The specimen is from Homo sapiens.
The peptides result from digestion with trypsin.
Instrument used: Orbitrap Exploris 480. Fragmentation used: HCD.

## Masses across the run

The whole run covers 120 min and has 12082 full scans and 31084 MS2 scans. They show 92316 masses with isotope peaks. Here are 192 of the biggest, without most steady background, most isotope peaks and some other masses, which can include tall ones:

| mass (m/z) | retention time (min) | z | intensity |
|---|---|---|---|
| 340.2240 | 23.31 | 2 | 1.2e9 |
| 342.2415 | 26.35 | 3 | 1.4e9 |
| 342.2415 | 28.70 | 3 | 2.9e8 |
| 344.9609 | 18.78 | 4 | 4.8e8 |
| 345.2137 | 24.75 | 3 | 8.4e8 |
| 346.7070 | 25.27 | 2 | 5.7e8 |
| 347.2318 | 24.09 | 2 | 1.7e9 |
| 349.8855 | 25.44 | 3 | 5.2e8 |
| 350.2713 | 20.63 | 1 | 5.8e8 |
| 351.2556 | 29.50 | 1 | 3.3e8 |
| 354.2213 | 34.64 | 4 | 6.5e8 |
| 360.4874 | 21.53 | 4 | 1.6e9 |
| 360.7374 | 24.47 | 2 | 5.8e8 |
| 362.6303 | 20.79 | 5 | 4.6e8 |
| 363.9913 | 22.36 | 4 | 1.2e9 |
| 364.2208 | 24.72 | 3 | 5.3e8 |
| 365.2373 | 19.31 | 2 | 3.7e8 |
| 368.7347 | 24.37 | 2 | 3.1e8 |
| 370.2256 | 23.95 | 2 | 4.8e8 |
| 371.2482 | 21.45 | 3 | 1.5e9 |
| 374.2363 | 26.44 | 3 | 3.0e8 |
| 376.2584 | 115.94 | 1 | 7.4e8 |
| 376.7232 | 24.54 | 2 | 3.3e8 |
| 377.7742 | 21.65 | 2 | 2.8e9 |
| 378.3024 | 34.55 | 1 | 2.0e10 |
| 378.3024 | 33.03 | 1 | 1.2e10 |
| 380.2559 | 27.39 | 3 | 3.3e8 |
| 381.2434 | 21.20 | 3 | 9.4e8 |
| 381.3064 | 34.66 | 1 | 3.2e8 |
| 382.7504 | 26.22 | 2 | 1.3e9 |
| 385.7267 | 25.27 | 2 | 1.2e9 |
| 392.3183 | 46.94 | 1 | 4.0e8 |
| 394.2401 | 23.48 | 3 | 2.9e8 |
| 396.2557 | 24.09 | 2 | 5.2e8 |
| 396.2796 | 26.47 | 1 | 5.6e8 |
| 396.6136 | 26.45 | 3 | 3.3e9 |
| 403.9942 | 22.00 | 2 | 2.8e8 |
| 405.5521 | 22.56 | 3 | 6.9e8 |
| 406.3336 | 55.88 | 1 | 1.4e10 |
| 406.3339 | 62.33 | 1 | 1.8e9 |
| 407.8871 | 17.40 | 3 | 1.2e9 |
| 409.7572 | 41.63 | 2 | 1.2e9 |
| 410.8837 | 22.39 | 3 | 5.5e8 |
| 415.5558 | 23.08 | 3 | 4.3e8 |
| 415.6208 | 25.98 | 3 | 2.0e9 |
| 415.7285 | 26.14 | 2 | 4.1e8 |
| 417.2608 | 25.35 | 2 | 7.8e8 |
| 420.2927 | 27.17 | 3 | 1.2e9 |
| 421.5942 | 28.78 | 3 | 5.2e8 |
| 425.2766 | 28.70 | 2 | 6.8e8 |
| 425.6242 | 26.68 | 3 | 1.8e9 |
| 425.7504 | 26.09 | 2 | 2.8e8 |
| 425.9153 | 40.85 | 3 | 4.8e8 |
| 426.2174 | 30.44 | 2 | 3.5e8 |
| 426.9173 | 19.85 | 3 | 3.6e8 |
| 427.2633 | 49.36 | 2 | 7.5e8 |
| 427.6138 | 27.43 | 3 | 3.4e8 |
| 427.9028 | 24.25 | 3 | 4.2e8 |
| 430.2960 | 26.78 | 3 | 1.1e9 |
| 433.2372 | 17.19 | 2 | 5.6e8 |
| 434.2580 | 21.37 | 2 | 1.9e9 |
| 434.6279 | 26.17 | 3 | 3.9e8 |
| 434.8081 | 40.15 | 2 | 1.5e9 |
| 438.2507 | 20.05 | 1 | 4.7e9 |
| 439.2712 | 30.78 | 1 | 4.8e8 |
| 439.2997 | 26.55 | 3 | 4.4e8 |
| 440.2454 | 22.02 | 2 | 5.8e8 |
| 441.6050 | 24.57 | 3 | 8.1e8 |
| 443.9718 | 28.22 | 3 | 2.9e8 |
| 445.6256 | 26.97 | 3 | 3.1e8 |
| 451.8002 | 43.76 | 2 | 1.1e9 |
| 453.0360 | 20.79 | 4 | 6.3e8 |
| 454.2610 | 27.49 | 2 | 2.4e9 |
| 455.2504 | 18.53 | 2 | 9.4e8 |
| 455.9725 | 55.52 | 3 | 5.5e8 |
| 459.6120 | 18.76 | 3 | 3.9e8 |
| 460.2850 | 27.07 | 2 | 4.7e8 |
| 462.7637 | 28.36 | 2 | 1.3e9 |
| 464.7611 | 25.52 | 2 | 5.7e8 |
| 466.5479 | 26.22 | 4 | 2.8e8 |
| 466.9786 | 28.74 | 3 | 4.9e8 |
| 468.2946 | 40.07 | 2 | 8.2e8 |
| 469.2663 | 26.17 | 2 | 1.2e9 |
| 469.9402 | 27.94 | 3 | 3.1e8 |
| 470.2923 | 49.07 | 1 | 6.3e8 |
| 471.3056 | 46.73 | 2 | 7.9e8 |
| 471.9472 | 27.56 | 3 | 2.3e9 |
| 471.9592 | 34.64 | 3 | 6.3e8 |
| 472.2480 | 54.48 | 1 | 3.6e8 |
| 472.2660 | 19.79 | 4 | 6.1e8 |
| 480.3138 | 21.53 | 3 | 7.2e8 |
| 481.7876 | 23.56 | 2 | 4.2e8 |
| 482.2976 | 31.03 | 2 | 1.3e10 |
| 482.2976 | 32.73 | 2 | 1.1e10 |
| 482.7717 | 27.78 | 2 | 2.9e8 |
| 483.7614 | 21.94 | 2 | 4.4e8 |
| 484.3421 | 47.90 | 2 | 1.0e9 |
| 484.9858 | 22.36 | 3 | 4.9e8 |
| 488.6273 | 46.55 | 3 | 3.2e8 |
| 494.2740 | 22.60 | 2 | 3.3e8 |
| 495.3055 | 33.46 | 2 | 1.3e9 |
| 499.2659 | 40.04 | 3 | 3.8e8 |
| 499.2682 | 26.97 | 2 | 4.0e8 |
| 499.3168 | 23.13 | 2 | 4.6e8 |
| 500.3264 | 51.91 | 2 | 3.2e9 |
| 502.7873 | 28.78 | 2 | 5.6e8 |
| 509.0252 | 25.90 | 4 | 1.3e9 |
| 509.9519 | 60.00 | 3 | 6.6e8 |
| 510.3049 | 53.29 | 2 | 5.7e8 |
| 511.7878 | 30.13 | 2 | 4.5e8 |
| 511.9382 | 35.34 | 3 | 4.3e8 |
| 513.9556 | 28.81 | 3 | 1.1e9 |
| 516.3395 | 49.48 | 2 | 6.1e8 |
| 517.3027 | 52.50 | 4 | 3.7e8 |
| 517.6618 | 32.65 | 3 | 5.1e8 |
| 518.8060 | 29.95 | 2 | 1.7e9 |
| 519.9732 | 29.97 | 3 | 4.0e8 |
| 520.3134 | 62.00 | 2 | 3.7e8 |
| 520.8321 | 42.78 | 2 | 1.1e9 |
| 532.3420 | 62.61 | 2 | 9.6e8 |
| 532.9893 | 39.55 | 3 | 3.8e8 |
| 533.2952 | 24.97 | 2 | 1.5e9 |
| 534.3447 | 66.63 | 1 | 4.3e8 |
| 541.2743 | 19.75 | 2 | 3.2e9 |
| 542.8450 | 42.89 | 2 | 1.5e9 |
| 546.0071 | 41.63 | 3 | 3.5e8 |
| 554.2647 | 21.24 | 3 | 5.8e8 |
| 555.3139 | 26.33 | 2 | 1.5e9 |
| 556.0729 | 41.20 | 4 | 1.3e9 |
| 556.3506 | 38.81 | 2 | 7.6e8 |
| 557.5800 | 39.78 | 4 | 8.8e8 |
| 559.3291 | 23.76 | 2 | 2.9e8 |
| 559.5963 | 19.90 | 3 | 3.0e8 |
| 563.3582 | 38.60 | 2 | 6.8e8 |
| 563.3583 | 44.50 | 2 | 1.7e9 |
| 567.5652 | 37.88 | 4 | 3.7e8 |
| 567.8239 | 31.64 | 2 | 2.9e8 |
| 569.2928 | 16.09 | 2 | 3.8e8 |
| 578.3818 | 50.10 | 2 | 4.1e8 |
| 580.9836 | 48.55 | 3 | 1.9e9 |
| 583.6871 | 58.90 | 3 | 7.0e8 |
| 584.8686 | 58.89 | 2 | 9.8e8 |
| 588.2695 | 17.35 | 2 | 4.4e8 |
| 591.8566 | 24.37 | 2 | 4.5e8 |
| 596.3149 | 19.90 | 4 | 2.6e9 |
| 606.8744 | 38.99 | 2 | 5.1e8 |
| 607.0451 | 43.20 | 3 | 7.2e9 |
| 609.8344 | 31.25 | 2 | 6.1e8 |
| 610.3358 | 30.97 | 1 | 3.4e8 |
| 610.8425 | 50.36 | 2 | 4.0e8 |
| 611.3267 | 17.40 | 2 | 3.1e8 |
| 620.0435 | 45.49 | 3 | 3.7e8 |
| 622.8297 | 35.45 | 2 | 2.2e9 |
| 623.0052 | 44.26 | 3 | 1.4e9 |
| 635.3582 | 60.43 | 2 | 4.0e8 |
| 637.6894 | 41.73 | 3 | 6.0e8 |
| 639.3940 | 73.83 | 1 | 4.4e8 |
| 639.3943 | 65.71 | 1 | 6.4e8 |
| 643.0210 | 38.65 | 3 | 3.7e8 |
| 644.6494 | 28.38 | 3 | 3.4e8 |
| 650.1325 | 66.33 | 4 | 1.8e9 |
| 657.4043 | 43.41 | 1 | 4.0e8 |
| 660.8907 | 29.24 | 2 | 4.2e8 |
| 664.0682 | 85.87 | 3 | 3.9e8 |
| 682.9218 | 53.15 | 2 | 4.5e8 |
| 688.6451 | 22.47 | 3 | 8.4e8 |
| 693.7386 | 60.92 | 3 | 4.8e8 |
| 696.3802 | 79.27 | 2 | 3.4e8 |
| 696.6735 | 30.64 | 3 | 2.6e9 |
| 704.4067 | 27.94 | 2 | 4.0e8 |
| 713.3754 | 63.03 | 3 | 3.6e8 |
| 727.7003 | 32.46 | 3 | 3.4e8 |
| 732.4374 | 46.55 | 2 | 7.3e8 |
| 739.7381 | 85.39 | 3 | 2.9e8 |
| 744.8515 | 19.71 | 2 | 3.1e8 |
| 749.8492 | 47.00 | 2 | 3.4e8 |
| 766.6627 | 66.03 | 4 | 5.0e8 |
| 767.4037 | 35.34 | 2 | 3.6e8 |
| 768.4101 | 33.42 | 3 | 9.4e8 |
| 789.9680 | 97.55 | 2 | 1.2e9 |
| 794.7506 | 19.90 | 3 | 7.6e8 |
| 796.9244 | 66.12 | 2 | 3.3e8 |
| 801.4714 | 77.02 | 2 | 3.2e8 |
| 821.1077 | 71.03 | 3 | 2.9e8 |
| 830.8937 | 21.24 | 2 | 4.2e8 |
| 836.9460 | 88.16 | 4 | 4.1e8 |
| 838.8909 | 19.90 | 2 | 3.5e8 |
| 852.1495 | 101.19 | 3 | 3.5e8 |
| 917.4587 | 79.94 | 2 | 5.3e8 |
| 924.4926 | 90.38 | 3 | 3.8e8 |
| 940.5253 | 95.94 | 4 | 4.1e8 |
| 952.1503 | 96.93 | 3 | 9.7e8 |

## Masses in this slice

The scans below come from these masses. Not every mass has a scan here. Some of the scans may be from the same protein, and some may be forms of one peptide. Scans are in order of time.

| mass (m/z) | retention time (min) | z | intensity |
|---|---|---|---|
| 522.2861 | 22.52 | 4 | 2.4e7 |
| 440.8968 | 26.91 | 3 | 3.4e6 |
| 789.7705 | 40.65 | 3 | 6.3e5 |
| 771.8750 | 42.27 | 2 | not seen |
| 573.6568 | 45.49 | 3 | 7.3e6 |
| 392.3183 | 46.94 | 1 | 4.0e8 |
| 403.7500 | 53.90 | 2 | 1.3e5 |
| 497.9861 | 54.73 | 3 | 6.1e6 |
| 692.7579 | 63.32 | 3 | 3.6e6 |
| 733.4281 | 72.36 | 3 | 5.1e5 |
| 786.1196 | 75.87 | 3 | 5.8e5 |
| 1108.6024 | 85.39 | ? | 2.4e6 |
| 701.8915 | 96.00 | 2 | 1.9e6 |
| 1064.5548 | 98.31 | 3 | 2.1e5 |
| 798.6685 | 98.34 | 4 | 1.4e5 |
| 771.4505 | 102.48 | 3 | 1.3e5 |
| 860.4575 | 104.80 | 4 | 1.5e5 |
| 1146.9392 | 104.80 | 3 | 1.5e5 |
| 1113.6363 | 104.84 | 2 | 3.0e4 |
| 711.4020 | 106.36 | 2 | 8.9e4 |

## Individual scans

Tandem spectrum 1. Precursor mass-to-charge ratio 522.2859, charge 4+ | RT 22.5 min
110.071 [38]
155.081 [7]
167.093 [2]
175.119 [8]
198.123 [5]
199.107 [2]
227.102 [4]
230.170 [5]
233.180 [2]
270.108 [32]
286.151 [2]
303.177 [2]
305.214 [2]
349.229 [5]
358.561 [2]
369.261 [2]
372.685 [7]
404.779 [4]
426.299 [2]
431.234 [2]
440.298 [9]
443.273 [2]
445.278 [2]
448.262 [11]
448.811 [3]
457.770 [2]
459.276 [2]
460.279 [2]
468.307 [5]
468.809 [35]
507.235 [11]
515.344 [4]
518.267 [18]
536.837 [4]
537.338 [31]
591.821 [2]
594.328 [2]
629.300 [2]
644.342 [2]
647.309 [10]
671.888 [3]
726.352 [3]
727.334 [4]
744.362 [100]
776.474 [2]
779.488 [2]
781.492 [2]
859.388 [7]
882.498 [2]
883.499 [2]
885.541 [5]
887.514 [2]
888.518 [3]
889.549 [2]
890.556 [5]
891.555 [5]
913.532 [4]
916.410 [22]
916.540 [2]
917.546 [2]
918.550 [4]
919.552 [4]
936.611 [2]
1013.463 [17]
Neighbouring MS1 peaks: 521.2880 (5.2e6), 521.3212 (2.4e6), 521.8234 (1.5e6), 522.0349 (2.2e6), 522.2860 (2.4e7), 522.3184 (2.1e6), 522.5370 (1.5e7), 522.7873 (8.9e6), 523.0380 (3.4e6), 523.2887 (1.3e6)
Identified fragments: 110.071 is H immonium | 155.081 is int PG | 175.119 is y1 | 199.107 is int PE-CO | 227.102 is int PE | 270.108 is int PGD | 286.151 is y2-NH3 | 303.177 is y2 | 305.214 is cleaved tag | 358.561 is b5(3+) | 369.261 is b1(2+) | 372.685 is y6(2+) | 404.779 is b2(2+) | 431.234 is y3 | 440.298 is b3(2+) | 448.262 is b8(3+) | 468.809 is b4(2+) | 507.235 is y9(2+) | 518.267 is y4 | 537.338 is b5(2+) | 629.300 is y5-H2O | 647.309 is y5 | 671.888 is b8(2+) | 726.352 is y6-H2O | 727.334 is y6-NH3 | 744.362 is y6 | 859.388 is y7 | 916.410 is y8 | 936.611 is b4 | 1013.463 is y9
Peptide: (+304.21)-K(+304.21)AAGHPGDPESQQR
Confidence: 0.99
From: Talin-1 (TLN1, Q9Y490)

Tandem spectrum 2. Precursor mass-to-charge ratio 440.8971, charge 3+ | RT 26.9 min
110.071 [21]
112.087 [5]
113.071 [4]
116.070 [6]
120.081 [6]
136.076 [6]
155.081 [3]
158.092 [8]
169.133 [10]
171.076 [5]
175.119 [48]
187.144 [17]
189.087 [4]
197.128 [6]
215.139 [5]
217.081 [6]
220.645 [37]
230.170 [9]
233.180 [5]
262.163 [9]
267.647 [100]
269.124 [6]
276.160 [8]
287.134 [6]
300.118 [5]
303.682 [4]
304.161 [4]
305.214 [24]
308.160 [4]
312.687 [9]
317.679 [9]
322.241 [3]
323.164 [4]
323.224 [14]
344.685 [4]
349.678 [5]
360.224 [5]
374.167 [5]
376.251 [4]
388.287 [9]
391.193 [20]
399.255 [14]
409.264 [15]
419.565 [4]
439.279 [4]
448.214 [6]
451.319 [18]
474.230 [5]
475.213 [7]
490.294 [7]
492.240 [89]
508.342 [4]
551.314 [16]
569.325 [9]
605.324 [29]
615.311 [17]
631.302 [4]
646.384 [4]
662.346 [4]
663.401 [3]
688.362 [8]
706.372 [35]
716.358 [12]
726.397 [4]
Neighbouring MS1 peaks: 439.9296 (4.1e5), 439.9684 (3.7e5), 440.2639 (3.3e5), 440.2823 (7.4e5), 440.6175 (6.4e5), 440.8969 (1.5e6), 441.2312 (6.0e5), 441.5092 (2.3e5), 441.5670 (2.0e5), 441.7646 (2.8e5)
Identified fragments: 112.087 is R-NH3 immonium | 136.076 is Y immonium | 158.092 is y1-NH3 | 175.119 is y1 | 287.134 is y2-NH3 | 304.161 is y2 | 305.214 is cleaved tag | 344.685 is y6-H2O(2+) | 374.167 is y3-NH3 | 391.193 is y3 | 419.565 is p-CH4SO(3+) | 474.230 is y4-H2O | 475.213 is y4-NH3 | 492.240 is y4 | 551.314 is b2-CH4SO | 605.324 is y5 | 615.311 is b2 | 688.362 is a3 | 706.372 is y6 | 716.358 is b3
Peptide: (+304.21)-YM(+15.99)TITSER
Confidence: 0.99
From: EGF-containing fibulin-like extracellular matrix protein 2 (EFEMP2, O95967)

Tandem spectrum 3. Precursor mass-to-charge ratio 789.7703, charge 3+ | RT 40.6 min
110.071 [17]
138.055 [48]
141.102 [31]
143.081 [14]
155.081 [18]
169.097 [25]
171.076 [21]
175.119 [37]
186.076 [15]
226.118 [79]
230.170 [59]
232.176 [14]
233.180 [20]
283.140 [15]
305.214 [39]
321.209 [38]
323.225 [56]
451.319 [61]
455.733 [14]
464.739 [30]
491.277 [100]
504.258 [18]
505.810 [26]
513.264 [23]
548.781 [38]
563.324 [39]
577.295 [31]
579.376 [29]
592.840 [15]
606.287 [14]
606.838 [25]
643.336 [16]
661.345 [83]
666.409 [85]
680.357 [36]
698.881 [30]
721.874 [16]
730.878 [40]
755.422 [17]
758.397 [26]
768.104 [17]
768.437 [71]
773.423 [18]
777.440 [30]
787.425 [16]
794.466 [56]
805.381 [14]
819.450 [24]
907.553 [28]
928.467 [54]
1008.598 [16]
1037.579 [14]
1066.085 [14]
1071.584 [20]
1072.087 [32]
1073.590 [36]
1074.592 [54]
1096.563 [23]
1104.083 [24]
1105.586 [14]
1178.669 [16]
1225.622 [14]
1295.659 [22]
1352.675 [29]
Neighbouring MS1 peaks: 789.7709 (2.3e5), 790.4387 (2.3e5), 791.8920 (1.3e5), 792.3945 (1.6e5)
Identified fragments: 305.214 is cleaved tag | 451.319 is y1 | 505.810 is b4(2+) | 563.324 is b5(2+) | 579.376 is y2 | 606.838 is b6(2+) | 666.409 is y3 | 680.357 is b7(2+) | 721.874 is b8-H2O(2+) | 730.878 is b8(2+) | 768.437 is p-CH4SO(3+) | 777.440 is y4-NH3 | 787.425 is b9(2+) | 794.466 is y4 | 907.553 is y5 | 1008.598 is y6 | 1178.669 is y8-CH4SO
Peptide: (+304.21)-K(+304.21)GTDDSM(+15.99)TLQSQK(+304.21)
Confidence: 0.99
From: Histone deacetylase complex subunit SAP18 (SAP18, O00422)

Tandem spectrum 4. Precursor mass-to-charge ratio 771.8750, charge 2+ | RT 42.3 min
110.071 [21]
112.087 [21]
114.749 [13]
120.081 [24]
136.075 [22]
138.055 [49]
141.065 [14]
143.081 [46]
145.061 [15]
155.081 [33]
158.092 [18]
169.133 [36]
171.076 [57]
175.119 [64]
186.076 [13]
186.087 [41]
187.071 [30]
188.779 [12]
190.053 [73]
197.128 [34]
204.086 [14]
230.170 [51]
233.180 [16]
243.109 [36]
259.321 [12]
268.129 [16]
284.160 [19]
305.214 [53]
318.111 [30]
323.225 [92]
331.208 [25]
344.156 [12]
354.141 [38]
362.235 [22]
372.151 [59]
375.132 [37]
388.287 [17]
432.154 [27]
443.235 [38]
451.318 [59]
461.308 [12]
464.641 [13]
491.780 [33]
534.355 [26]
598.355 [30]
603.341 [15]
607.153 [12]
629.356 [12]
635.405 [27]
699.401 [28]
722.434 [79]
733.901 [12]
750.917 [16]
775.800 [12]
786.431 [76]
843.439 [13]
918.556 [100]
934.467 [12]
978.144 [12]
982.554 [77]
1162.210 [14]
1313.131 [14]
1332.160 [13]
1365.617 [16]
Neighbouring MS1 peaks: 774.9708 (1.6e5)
Identified fragments: 190.053 is b1 | 243.109 is int QGG | 284.160 is int PVS | 305.214 is cleaved tag | 318.111 is b2 | 372.151 is int QGGE | 375.132 is b3 | 432.154 is b4 | 451.318 is y1 | 491.780 is y6(2+) | 534.355 is y2-CH4SO | 598.355 is y2 | 635.405 is y3-CH4SO | 699.401 is y3 | 722.434 is y4-CH4SO | 786.431 is y4 | 918.556 is y6-CH4SO | 982.554 is y6
Peptide: (+42.01)-M(+15.99)QGGEPVSTM(+15.99)K(+304.21)
Confidence: 0.99
From: Oxysterol-binding protein-related protein 11 (OSBPL11, Q9BXB4)

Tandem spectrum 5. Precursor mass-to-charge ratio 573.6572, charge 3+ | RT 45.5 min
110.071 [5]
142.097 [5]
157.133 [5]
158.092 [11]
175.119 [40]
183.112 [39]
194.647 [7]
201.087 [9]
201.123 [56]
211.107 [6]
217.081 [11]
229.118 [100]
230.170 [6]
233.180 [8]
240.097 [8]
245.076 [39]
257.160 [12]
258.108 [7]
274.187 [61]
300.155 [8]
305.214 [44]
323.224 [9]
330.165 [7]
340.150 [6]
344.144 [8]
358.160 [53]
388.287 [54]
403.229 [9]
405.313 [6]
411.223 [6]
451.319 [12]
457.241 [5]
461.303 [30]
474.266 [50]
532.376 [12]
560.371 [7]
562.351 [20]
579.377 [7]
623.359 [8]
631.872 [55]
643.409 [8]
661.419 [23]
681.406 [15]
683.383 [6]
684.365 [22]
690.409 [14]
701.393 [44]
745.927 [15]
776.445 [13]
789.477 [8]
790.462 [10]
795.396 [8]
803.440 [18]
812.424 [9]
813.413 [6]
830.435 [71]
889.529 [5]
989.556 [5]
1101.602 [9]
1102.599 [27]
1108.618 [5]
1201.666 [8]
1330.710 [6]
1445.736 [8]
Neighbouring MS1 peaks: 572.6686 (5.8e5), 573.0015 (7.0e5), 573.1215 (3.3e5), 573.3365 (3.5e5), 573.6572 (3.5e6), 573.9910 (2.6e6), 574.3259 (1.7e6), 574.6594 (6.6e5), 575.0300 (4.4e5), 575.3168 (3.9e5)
Identified fragments: nothing assigned
Peptide: no confident match

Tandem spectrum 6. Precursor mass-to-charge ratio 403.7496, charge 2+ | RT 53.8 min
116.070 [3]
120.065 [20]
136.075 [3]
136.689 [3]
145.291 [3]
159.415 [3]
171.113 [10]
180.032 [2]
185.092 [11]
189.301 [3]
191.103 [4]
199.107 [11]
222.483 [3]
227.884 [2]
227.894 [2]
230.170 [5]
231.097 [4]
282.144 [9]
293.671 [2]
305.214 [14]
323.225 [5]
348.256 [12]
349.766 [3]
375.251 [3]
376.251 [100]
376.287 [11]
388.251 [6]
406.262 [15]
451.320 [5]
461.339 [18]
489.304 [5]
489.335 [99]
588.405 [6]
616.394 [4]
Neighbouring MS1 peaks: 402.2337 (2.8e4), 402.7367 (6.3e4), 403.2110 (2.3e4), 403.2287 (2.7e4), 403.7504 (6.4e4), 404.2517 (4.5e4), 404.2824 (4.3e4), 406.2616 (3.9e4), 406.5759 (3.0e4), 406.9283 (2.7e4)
Identified fragments: nothing assigned
Peptide: none found

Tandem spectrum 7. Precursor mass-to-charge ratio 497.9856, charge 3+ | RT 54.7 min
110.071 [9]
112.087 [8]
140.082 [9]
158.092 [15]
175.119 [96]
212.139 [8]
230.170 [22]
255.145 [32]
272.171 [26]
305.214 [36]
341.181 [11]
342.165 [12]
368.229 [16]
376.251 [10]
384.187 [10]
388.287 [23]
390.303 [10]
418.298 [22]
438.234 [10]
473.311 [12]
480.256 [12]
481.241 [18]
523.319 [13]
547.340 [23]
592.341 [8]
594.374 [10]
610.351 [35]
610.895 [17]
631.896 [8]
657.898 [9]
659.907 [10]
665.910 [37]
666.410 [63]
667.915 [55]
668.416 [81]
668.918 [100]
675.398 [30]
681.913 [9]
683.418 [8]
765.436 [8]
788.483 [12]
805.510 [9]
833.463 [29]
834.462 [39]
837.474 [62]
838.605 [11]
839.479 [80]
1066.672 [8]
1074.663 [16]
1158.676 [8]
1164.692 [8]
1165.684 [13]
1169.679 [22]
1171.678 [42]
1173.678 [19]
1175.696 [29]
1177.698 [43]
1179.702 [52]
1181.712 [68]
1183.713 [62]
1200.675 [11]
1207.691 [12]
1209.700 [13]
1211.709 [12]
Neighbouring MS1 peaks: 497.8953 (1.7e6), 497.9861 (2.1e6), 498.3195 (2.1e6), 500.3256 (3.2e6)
Identified fragments: 112.087 is R-NH3 immonium | 158.092 is y1-NH3 | 175.119 is y1 | 255.145 is y2-NH3 | 272.171 is y2 | 305.214 is cleaved tag | 390.303 is a1 | 418.298 is b1 | 473.311 is y5(2+) | 547.340 is b2 | 610.895 is b5(2+) | 675.398 is b3 | 788.483 is b4 | 1074.663 is y6
Peptide: (+304.21)-LEQLK(+304.21)PR
Confidence: 0.99
From: Talin-1 (TLN1, Q9Y490) (or a close relative)

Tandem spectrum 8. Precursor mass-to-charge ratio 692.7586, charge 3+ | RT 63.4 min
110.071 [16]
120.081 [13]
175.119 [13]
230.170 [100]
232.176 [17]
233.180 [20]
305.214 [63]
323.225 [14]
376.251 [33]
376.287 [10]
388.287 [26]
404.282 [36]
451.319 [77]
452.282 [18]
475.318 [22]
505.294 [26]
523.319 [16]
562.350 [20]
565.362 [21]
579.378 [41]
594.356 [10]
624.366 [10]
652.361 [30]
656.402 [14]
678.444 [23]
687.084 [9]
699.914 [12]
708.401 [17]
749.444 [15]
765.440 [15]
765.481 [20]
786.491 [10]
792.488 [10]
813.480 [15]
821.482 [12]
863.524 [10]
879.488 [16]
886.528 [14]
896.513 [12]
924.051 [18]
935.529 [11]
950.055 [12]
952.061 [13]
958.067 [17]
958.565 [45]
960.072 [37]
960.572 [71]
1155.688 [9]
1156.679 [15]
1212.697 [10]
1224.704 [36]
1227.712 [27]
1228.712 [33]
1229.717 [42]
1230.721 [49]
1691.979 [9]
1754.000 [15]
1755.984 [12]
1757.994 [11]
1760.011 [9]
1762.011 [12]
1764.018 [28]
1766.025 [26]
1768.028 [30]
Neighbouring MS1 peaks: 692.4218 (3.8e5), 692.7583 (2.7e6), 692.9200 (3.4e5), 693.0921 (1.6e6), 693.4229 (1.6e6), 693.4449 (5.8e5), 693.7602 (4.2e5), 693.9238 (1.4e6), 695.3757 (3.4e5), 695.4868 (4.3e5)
Identified fragments: 120.081 is F immonium | 305.214 is cleaved tag | 376.251 is b1 | 451.319 is y1 | 505.294 is b2 | 562.350 is y2-NH3 | 579.378 is y2 | 624.366 is a3 | 652.361 is b3 | 656.402 is b6(2+) | 678.444 is y3 | 687.084 is p-NH3(3+) | 699.914 is b7(2+) | 749.444 is b8(2+) | 765.440 is b4 | 765.481 is y4 | 786.491 is y8(2+) | 813.480 is b9(2+) | 879.488 is b5
Peptide: (+304.21)-AEFLNK(+304.21)SVQK(+304.21)
Confidence: 0.99
From: Caldesmon (CALD1, Q05682)

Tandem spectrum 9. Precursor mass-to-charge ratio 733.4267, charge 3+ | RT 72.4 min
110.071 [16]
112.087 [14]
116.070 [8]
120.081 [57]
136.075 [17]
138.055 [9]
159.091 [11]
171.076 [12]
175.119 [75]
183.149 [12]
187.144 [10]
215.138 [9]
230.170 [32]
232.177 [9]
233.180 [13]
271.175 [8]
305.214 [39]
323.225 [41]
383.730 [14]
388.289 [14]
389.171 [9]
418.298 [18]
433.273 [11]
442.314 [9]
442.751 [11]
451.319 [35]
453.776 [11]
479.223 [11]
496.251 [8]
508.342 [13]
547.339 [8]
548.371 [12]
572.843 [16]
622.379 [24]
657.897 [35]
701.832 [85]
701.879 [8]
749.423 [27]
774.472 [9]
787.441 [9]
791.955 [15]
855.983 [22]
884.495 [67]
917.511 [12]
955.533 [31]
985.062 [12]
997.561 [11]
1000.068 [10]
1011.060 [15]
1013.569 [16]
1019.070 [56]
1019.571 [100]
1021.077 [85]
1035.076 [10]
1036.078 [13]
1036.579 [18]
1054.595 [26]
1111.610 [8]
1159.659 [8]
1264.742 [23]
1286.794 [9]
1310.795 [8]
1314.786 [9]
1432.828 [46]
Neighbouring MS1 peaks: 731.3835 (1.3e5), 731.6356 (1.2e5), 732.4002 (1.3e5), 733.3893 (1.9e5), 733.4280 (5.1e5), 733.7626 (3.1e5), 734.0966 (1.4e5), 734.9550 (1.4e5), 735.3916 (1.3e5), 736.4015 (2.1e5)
Identified fragments: 112.087 is R-NH3 immonium | 120.081 is F immonium | 175.119 is y1 | 271.175 is y2-NH3 | 305.214 is cleaved tag | 383.730 is b4(2+) | 442.751 is y8(2+) | 496.251 is int PGNQV | 572.843 is b8(2+) | 622.379 is b9(2+) | 657.897 is b10(2+) | 749.423 is b4-NH3 | 787.441 is y7 | 791.955 is b13(2+) | 855.983 is b14(2+) | 884.495 is y8 | 917.511 is b6-NH3 | 955.533 is y9 | 1054.595 is y10 | 1264.742 is y12 | 1286.794 is a10 | 1314.786 is b10 | 1432.828 is y14
Peptide: (+304.21)-GTFRPAPLVAPGNQVTLR
Confidence: 0.99
From: Procollagen C-endopeptidase enhancer 1 (PCOLCE, Q15113)

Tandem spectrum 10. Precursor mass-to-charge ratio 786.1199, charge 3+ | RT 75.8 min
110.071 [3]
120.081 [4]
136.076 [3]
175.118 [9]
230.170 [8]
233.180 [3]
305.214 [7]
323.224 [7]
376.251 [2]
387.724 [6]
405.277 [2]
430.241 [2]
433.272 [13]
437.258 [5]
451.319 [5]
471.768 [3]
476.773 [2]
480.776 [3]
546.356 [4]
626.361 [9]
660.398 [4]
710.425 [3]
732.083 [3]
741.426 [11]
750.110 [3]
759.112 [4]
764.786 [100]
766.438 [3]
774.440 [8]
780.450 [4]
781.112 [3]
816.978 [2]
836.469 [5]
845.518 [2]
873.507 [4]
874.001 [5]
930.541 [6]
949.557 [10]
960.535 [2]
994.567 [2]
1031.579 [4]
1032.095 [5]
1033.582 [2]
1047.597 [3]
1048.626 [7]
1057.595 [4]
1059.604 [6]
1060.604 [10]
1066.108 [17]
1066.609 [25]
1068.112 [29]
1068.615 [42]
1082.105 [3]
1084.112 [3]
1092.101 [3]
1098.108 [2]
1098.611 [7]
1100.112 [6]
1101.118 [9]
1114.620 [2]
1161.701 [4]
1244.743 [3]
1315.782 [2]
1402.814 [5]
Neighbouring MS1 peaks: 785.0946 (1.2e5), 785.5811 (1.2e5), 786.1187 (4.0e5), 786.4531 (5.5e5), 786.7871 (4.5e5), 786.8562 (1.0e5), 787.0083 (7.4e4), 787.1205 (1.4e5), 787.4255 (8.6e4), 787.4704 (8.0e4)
Identified fragments: 175.118 is y1 | 305.214 is cleaved tag | 405.277 is a1 | 430.241 is y4 | 433.272 is b1 | 546.356 is b2 | 626.361 is y6 | 660.398 is b3 | 764.786 is p-CH4SO(3+) | 774.440 is b4 | 780.450 is p-NH3(3+) | 836.469 is y8-NH3 | 845.518 is a5 | 873.507 is b5 | 949.557 is y9-NH3 | 960.535 is b6 | 1031.579 is b7 | 1048.626 is y10-NH3 | 1114.620 is b8-CH4SO | 1161.701 is y11-NH3
Peptide: (+304.21)-QINNVSAM(+15.99)LVLARPVTGPR
Confidence: 0.99
From: EGF-containing fibulin-like extracellular matrix protein 2 (EFEMP2, O95967)

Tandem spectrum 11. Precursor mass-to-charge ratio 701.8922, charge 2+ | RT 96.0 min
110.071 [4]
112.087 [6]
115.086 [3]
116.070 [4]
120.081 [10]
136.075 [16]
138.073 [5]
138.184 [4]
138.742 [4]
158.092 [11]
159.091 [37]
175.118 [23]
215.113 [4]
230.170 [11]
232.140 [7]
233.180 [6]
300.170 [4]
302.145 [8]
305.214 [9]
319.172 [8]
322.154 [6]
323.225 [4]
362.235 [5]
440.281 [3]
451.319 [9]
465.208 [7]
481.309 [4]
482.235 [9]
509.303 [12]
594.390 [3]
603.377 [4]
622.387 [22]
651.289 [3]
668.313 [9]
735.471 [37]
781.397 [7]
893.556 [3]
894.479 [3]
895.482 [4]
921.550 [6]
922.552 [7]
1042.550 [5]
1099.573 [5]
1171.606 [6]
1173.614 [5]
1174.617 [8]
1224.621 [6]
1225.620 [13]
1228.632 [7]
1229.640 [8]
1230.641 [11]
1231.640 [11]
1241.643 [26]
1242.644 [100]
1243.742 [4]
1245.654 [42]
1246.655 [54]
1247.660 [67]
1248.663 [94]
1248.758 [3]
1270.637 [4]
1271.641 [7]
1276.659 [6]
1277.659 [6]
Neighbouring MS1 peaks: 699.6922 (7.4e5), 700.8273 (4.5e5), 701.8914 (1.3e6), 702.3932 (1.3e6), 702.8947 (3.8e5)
Identified fragments: 112.087 is R-NH3 immonium | 120.081 is F immonium | 136.075 is Y immonium | 158.092 is y1-NH3 | 159.091 is W immonium | 175.118 is y1 | 215.113 is y2-NH3 | 232.140 is y2 | 302.145 is y3-NH3 | 305.214 is cleaved tag | 319.172 is y3 | 362.235 is b1 | 465.208 is y4-NH3 | 481.309 is a2 | 482.235 is y4 | 509.303 is b2 | 594.390 is a3 | 622.387 is b3 | 651.289 is y5-NH3 | 668.313 is y5 | 735.471 is b4 | 781.397 is y6 | 893.556 is a5 | 894.479 is y7 | 921.550 is b5 | 922.552 is b5 iso1
Peptide: (+304.21)-GFLLWYSGR
Confidence: 0.99
From: Procollagen C-endopeptidase enhancer 1 (PCOLCE, Q15113)

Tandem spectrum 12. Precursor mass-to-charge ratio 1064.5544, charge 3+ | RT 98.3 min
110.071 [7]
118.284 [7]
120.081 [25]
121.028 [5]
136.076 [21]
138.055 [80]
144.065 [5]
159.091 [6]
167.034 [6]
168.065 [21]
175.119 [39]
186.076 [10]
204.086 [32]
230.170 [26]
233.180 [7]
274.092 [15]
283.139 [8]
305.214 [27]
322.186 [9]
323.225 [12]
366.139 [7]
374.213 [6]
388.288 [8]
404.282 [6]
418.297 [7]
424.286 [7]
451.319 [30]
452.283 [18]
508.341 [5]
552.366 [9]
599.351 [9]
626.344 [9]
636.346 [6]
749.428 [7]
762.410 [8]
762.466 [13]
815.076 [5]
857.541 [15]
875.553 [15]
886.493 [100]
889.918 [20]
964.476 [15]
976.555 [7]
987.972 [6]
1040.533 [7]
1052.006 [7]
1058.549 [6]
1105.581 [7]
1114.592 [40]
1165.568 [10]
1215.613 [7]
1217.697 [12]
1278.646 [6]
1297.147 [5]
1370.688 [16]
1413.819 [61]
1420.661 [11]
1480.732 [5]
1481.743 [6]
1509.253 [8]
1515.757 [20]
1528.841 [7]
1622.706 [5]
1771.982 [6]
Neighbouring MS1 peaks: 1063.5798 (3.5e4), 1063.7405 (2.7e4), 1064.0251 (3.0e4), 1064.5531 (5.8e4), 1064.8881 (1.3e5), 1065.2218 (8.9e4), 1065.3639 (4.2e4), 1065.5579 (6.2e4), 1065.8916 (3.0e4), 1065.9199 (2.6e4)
Identified fragments: 120.081 is F immonium | 136.076 is Y immonium | 175.119 is y1 | 305.214 is cleaved tag | 374.213 is y3 | 424.286 is a1 | 452.283 is b1 | 599.351 is b2 | 636.346 is y5 | 749.428 is y6 | 762.410 is b3 | 886.493 is y15(2+) | 889.918 is b12(2+) | 964.476 is b5 | 976.555 is y8 | 987.972 is b14(2+) | 1052.006 is b15(2+) | 1058.549 is p-H2O(3+) | 1105.581 is y19-H2O(2+) | 1114.592 is y19(2+) | 1165.568 is b17(2+) | 1215.613 is y21(2+) | 1217.697 is y10 | 1278.646 is b19(2+) | 1297.147 is y22(2+) | 1370.688 is y23(2+) | 1413.819 is y12 | 1420.661 is b9 | 1509.253 is b23(2+) | 1528.841 is y13 | 1771.982 is y15
Peptide: (+304.21)-FFYSDQNVDSRDPVQLNLLYVQAR
Confidence: 0.99
From: Talin-1 (TLN1, Q9Y490) (or a close relative)

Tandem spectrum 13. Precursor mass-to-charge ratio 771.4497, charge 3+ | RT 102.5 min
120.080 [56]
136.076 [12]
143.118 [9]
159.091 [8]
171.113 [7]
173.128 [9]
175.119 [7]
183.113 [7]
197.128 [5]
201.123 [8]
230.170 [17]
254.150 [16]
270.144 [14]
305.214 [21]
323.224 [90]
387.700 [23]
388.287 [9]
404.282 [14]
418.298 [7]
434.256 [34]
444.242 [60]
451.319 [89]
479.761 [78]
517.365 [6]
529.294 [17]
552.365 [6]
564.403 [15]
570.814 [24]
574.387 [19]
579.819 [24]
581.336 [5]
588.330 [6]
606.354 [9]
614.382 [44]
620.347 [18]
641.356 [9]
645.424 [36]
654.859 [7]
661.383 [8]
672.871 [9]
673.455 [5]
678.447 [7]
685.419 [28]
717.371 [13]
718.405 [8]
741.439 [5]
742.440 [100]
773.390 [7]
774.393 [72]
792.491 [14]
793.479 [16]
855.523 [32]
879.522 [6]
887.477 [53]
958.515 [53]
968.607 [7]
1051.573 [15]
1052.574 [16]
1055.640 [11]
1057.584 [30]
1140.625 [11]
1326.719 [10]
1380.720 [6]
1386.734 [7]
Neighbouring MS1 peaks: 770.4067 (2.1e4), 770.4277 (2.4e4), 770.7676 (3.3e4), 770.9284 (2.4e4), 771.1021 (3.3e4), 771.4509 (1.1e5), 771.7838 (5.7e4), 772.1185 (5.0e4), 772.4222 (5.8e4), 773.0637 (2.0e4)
Identified fragments: 136.076 is Y immonium | 143.118 is int GL-CO | 171.113 is int GL | 173.128 is int VT-CO | 183.113 is int VT-H2O | 201.123 is int VT | 305.214 is cleaved tag | 434.256 is b1 | 451.319 is y1 | 588.330 is b3 | 614.382 is y2 | 685.419 is y3 | 717.371 is b4 | 742.440 is y4 | 774.393 is b5 | 855.523 is y5 | 887.477 is b6 | 958.515 is b7 | 968.607 is y6 | 1055.640 is y7 | 1057.584 is b8 | 1140.625 is b9-H2O | 1326.719 is b11-H2O
Peptide: (+304.21)-EPGEGLAVTVSLIGAYK(+304.21)
Confidence: 0.99
From: Procollagen C-endopeptidase enhancer 1 (PCOLCE, Q15113)

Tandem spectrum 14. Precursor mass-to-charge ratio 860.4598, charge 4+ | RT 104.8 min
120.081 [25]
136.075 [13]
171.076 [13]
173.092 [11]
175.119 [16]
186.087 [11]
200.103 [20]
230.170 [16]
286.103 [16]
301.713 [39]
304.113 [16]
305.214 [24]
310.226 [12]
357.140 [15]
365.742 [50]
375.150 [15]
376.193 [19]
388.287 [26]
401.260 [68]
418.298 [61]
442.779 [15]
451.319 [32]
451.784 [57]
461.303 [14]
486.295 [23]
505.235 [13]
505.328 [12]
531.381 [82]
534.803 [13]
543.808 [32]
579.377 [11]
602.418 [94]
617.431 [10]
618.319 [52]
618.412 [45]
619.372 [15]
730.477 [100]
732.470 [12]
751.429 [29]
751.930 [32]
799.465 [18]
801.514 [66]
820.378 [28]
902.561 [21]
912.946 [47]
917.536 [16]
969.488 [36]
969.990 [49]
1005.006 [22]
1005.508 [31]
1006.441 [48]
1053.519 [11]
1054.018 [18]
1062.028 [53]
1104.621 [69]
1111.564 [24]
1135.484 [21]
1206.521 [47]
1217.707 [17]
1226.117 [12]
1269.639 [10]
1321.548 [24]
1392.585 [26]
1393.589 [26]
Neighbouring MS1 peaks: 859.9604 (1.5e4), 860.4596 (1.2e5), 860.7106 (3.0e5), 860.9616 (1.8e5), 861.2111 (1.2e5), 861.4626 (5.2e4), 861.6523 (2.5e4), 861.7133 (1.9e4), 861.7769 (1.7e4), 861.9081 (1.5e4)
Identified fragments: 173.092 is int AT | 175.119 is y1 | 186.087 is int NA | 200.103 is int AQ | 286.103 is int TSD-H2O | 304.113 is int TSD | 305.214 is cleaved tag | 375.150 is int ATSD | 376.193 is y3 | 418.298 is b1 | 505.235 is y4 | 531.381 is b2 | 602.418 is b3 | 617.431 is int AIK(+304.21) | 618.319 is y5 | 619.372 is int K(+304.21)AD | 730.477 is b4 | 801.514 is b5 | 820.378 is y7 | 902.561 is b6 | 912.946 is y14(2+) | 969.488 is y15(2+) | 969.990 is y15(2+) iso1 | 1005.006 is y16(2+) | 1005.508 is y16(2+) iso1 | 1006.441 is y9 | 1053.519 is y17-NH3(2+) | 1054.018 is y17-NH3(2+) iso1 | 1062.028 is y17(2+) | 1104.621 is b8 | 1111.564 is y18(2+) | 1135.484 is y10 | 1206.521 is y11 | 1217.707 is b9 | 1321.548 is y12 | 1392.585 is y13 | 1393.589 is y13 iso1
Peptide: (+304.21)-ILAQATSDLVNAIK(+304.21)ADAEGESDLENSR
Confidence: 0.99
From: Talin-1 (TLN1, Q9Y490)

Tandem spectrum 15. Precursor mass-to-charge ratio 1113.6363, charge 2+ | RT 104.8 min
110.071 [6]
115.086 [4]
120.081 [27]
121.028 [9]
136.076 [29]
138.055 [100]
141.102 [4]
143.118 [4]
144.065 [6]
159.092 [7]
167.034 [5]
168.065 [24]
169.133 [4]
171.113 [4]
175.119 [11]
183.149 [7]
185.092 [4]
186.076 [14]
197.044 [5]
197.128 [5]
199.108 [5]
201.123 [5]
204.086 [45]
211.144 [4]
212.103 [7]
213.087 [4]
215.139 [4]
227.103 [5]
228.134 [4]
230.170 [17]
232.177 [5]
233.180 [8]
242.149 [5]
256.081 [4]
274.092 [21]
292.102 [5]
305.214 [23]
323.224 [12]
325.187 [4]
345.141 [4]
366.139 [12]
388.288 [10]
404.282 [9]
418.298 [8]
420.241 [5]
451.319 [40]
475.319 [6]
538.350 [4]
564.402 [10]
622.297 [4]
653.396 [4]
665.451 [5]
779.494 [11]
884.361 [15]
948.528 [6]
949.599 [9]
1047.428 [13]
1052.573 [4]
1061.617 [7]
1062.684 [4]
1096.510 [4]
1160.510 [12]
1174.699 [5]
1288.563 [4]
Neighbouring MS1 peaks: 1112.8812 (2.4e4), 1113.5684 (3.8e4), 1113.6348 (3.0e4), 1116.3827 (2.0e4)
Identified fragments: 305.214 is cleaved tag | 404.282 is b1 | 451.319 is y1 | 475.319 is b2 | 653.396 is y3 | 948.528 is b7 | 1052.573 is y7 | 1061.617 is b8 | 1174.699 is b9
Peptide: (+304.21)-VAGSVTELIQAAEAMK(+304.21)
Confidence: 0.90
From: Talin-1 (TLN1, Q9Y490)

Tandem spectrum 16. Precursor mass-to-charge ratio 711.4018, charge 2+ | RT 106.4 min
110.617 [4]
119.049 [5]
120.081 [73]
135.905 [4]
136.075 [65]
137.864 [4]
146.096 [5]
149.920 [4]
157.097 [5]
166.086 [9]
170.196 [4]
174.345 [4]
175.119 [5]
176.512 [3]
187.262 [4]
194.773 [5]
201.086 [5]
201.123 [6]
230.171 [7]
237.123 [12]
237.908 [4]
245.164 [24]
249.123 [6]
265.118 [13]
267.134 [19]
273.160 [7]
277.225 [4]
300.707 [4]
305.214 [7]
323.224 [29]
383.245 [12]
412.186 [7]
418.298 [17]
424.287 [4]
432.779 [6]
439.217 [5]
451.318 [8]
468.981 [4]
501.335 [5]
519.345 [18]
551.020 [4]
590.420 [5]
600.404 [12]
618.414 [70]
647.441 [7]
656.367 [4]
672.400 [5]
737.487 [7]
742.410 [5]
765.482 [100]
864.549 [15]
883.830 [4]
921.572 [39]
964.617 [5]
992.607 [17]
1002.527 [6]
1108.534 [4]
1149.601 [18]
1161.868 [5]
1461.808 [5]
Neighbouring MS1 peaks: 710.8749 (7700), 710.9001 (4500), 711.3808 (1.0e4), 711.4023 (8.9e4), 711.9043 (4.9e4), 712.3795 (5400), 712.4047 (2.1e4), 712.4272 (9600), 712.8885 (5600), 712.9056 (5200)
Identified fragments: 120.081 is F immonium | 136.075 is Y immonium | 157.097 is int VG | 166.086 is y1 | 201.123 is int TV | 237.123 is int YT-CO | 249.123 is y2-H2O | 265.118 is int YT | 267.134 is y2 | 305.214 is cleaved tag | 412.186 is y3-H2O | 418.298 is b1 | 501.335 is b2-H2O | 519.345 is b2 | 590.420 is a3 | 600.404 is b3-H2O | 618.414 is b3 | 737.487 is a4 | 765.482 is b4 | 864.549 is b5 | 921.572 is b6 | 964.617 is a7 | 992.607 is b7
Peptide: (+304.21)-LTVFVGAYTF
Confidence: 0.99
From: EGF-containing fibulin-like extracellular matrix protein 2 (EFEMP2, O95967)

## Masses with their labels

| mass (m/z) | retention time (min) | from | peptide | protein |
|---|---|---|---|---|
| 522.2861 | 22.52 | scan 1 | (+304.21)-K(+304.21)AAGHPGDPESQQR | TLN1 |
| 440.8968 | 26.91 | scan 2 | (+304.21)-YM(+15.99)TITSER | EFEMP2 |
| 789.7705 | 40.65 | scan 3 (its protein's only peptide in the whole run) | (+304.21)-K(+304.21)GTDDSM(+15.99)TLQSQK(+304.21) | SAP18 (rests on one peptide) |
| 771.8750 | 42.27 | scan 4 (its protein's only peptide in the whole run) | (+42.01)-M(+15.99)QGGEPVSTM(+15.99)K(+304.21) | OSBPL11 (rests on one peptide) |
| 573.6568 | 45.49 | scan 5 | unknown | - |
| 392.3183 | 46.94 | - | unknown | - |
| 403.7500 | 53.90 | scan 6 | unknown | - |
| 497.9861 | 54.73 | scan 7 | (+304.21)-LEQLK(+304.21)PR | TLN1 (or a close relative) |
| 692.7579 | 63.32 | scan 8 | (+304.21)-AEFLNK(+304.21)SVQK(+304.21) | CALD1 |
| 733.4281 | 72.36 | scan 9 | (+304.21)-GTFRPAPLVAPGNQVTLR | PCOLCE |
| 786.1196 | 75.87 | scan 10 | (+304.21)-QINNVSAM(+15.99)LVLARPVTGPR | EFEMP2 |
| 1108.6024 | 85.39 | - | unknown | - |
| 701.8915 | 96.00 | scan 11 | (+304.21)-GFLLWYSGR | PCOLCE |
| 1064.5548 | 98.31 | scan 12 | (+304.21)-FFYSDQNVDSRDPVQLNLLYVQAR | TLN1 (or a close relative) |
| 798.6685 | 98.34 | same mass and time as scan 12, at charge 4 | (+304.21)-FFYSDQNVDSRDPVQLNLLYVQAR | TLN1 (or a close relative) |
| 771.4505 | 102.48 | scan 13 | (+304.21)-EPGEGLAVTVSLIGAYK(+304.21) | PCOLCE |
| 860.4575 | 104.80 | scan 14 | (+304.21)-ILAQATSDLVNAIK(+304.21)ADAEGESDLENSR | TLN1 |
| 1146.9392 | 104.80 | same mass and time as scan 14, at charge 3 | (+304.21)-ILAQATSDLVNAIK(+304.21)ADAEGESDLENSR | TLN1 |
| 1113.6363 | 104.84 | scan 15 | (+304.21)-VAGSVTELIQAAEAMK(+304.21) | TLN1 |
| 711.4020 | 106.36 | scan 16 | (+304.21)-LTVFVGAYTF | EFEMP2 |

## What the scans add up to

- Scans 1, 7, 12, 14 and 15: 5 peptides of Talin-1 (TLN1, Q9Y490). These scans cover residues 197-220, 828-854, 1171-1184, 2276-2291 and 2323-2329 of its 2541 residues. 2 of the peptides could also come from a close relative.
- Scans 2, 10 and 16: 3 peptides of EGF-containing fibulin-like extracellular matrix protein 2 (EFEMP2, O95967). These scans cover residues 347-354, 391-409 and 434-443 of its 443 residues.
- Scans 9, 11 and 13: 3 peptides of Procollagen C-endopeptidase enhancer 1 (PCOLCE, Q15113). These scans cover residues 113-130, 141-149 and 349-365 of its 449 residues.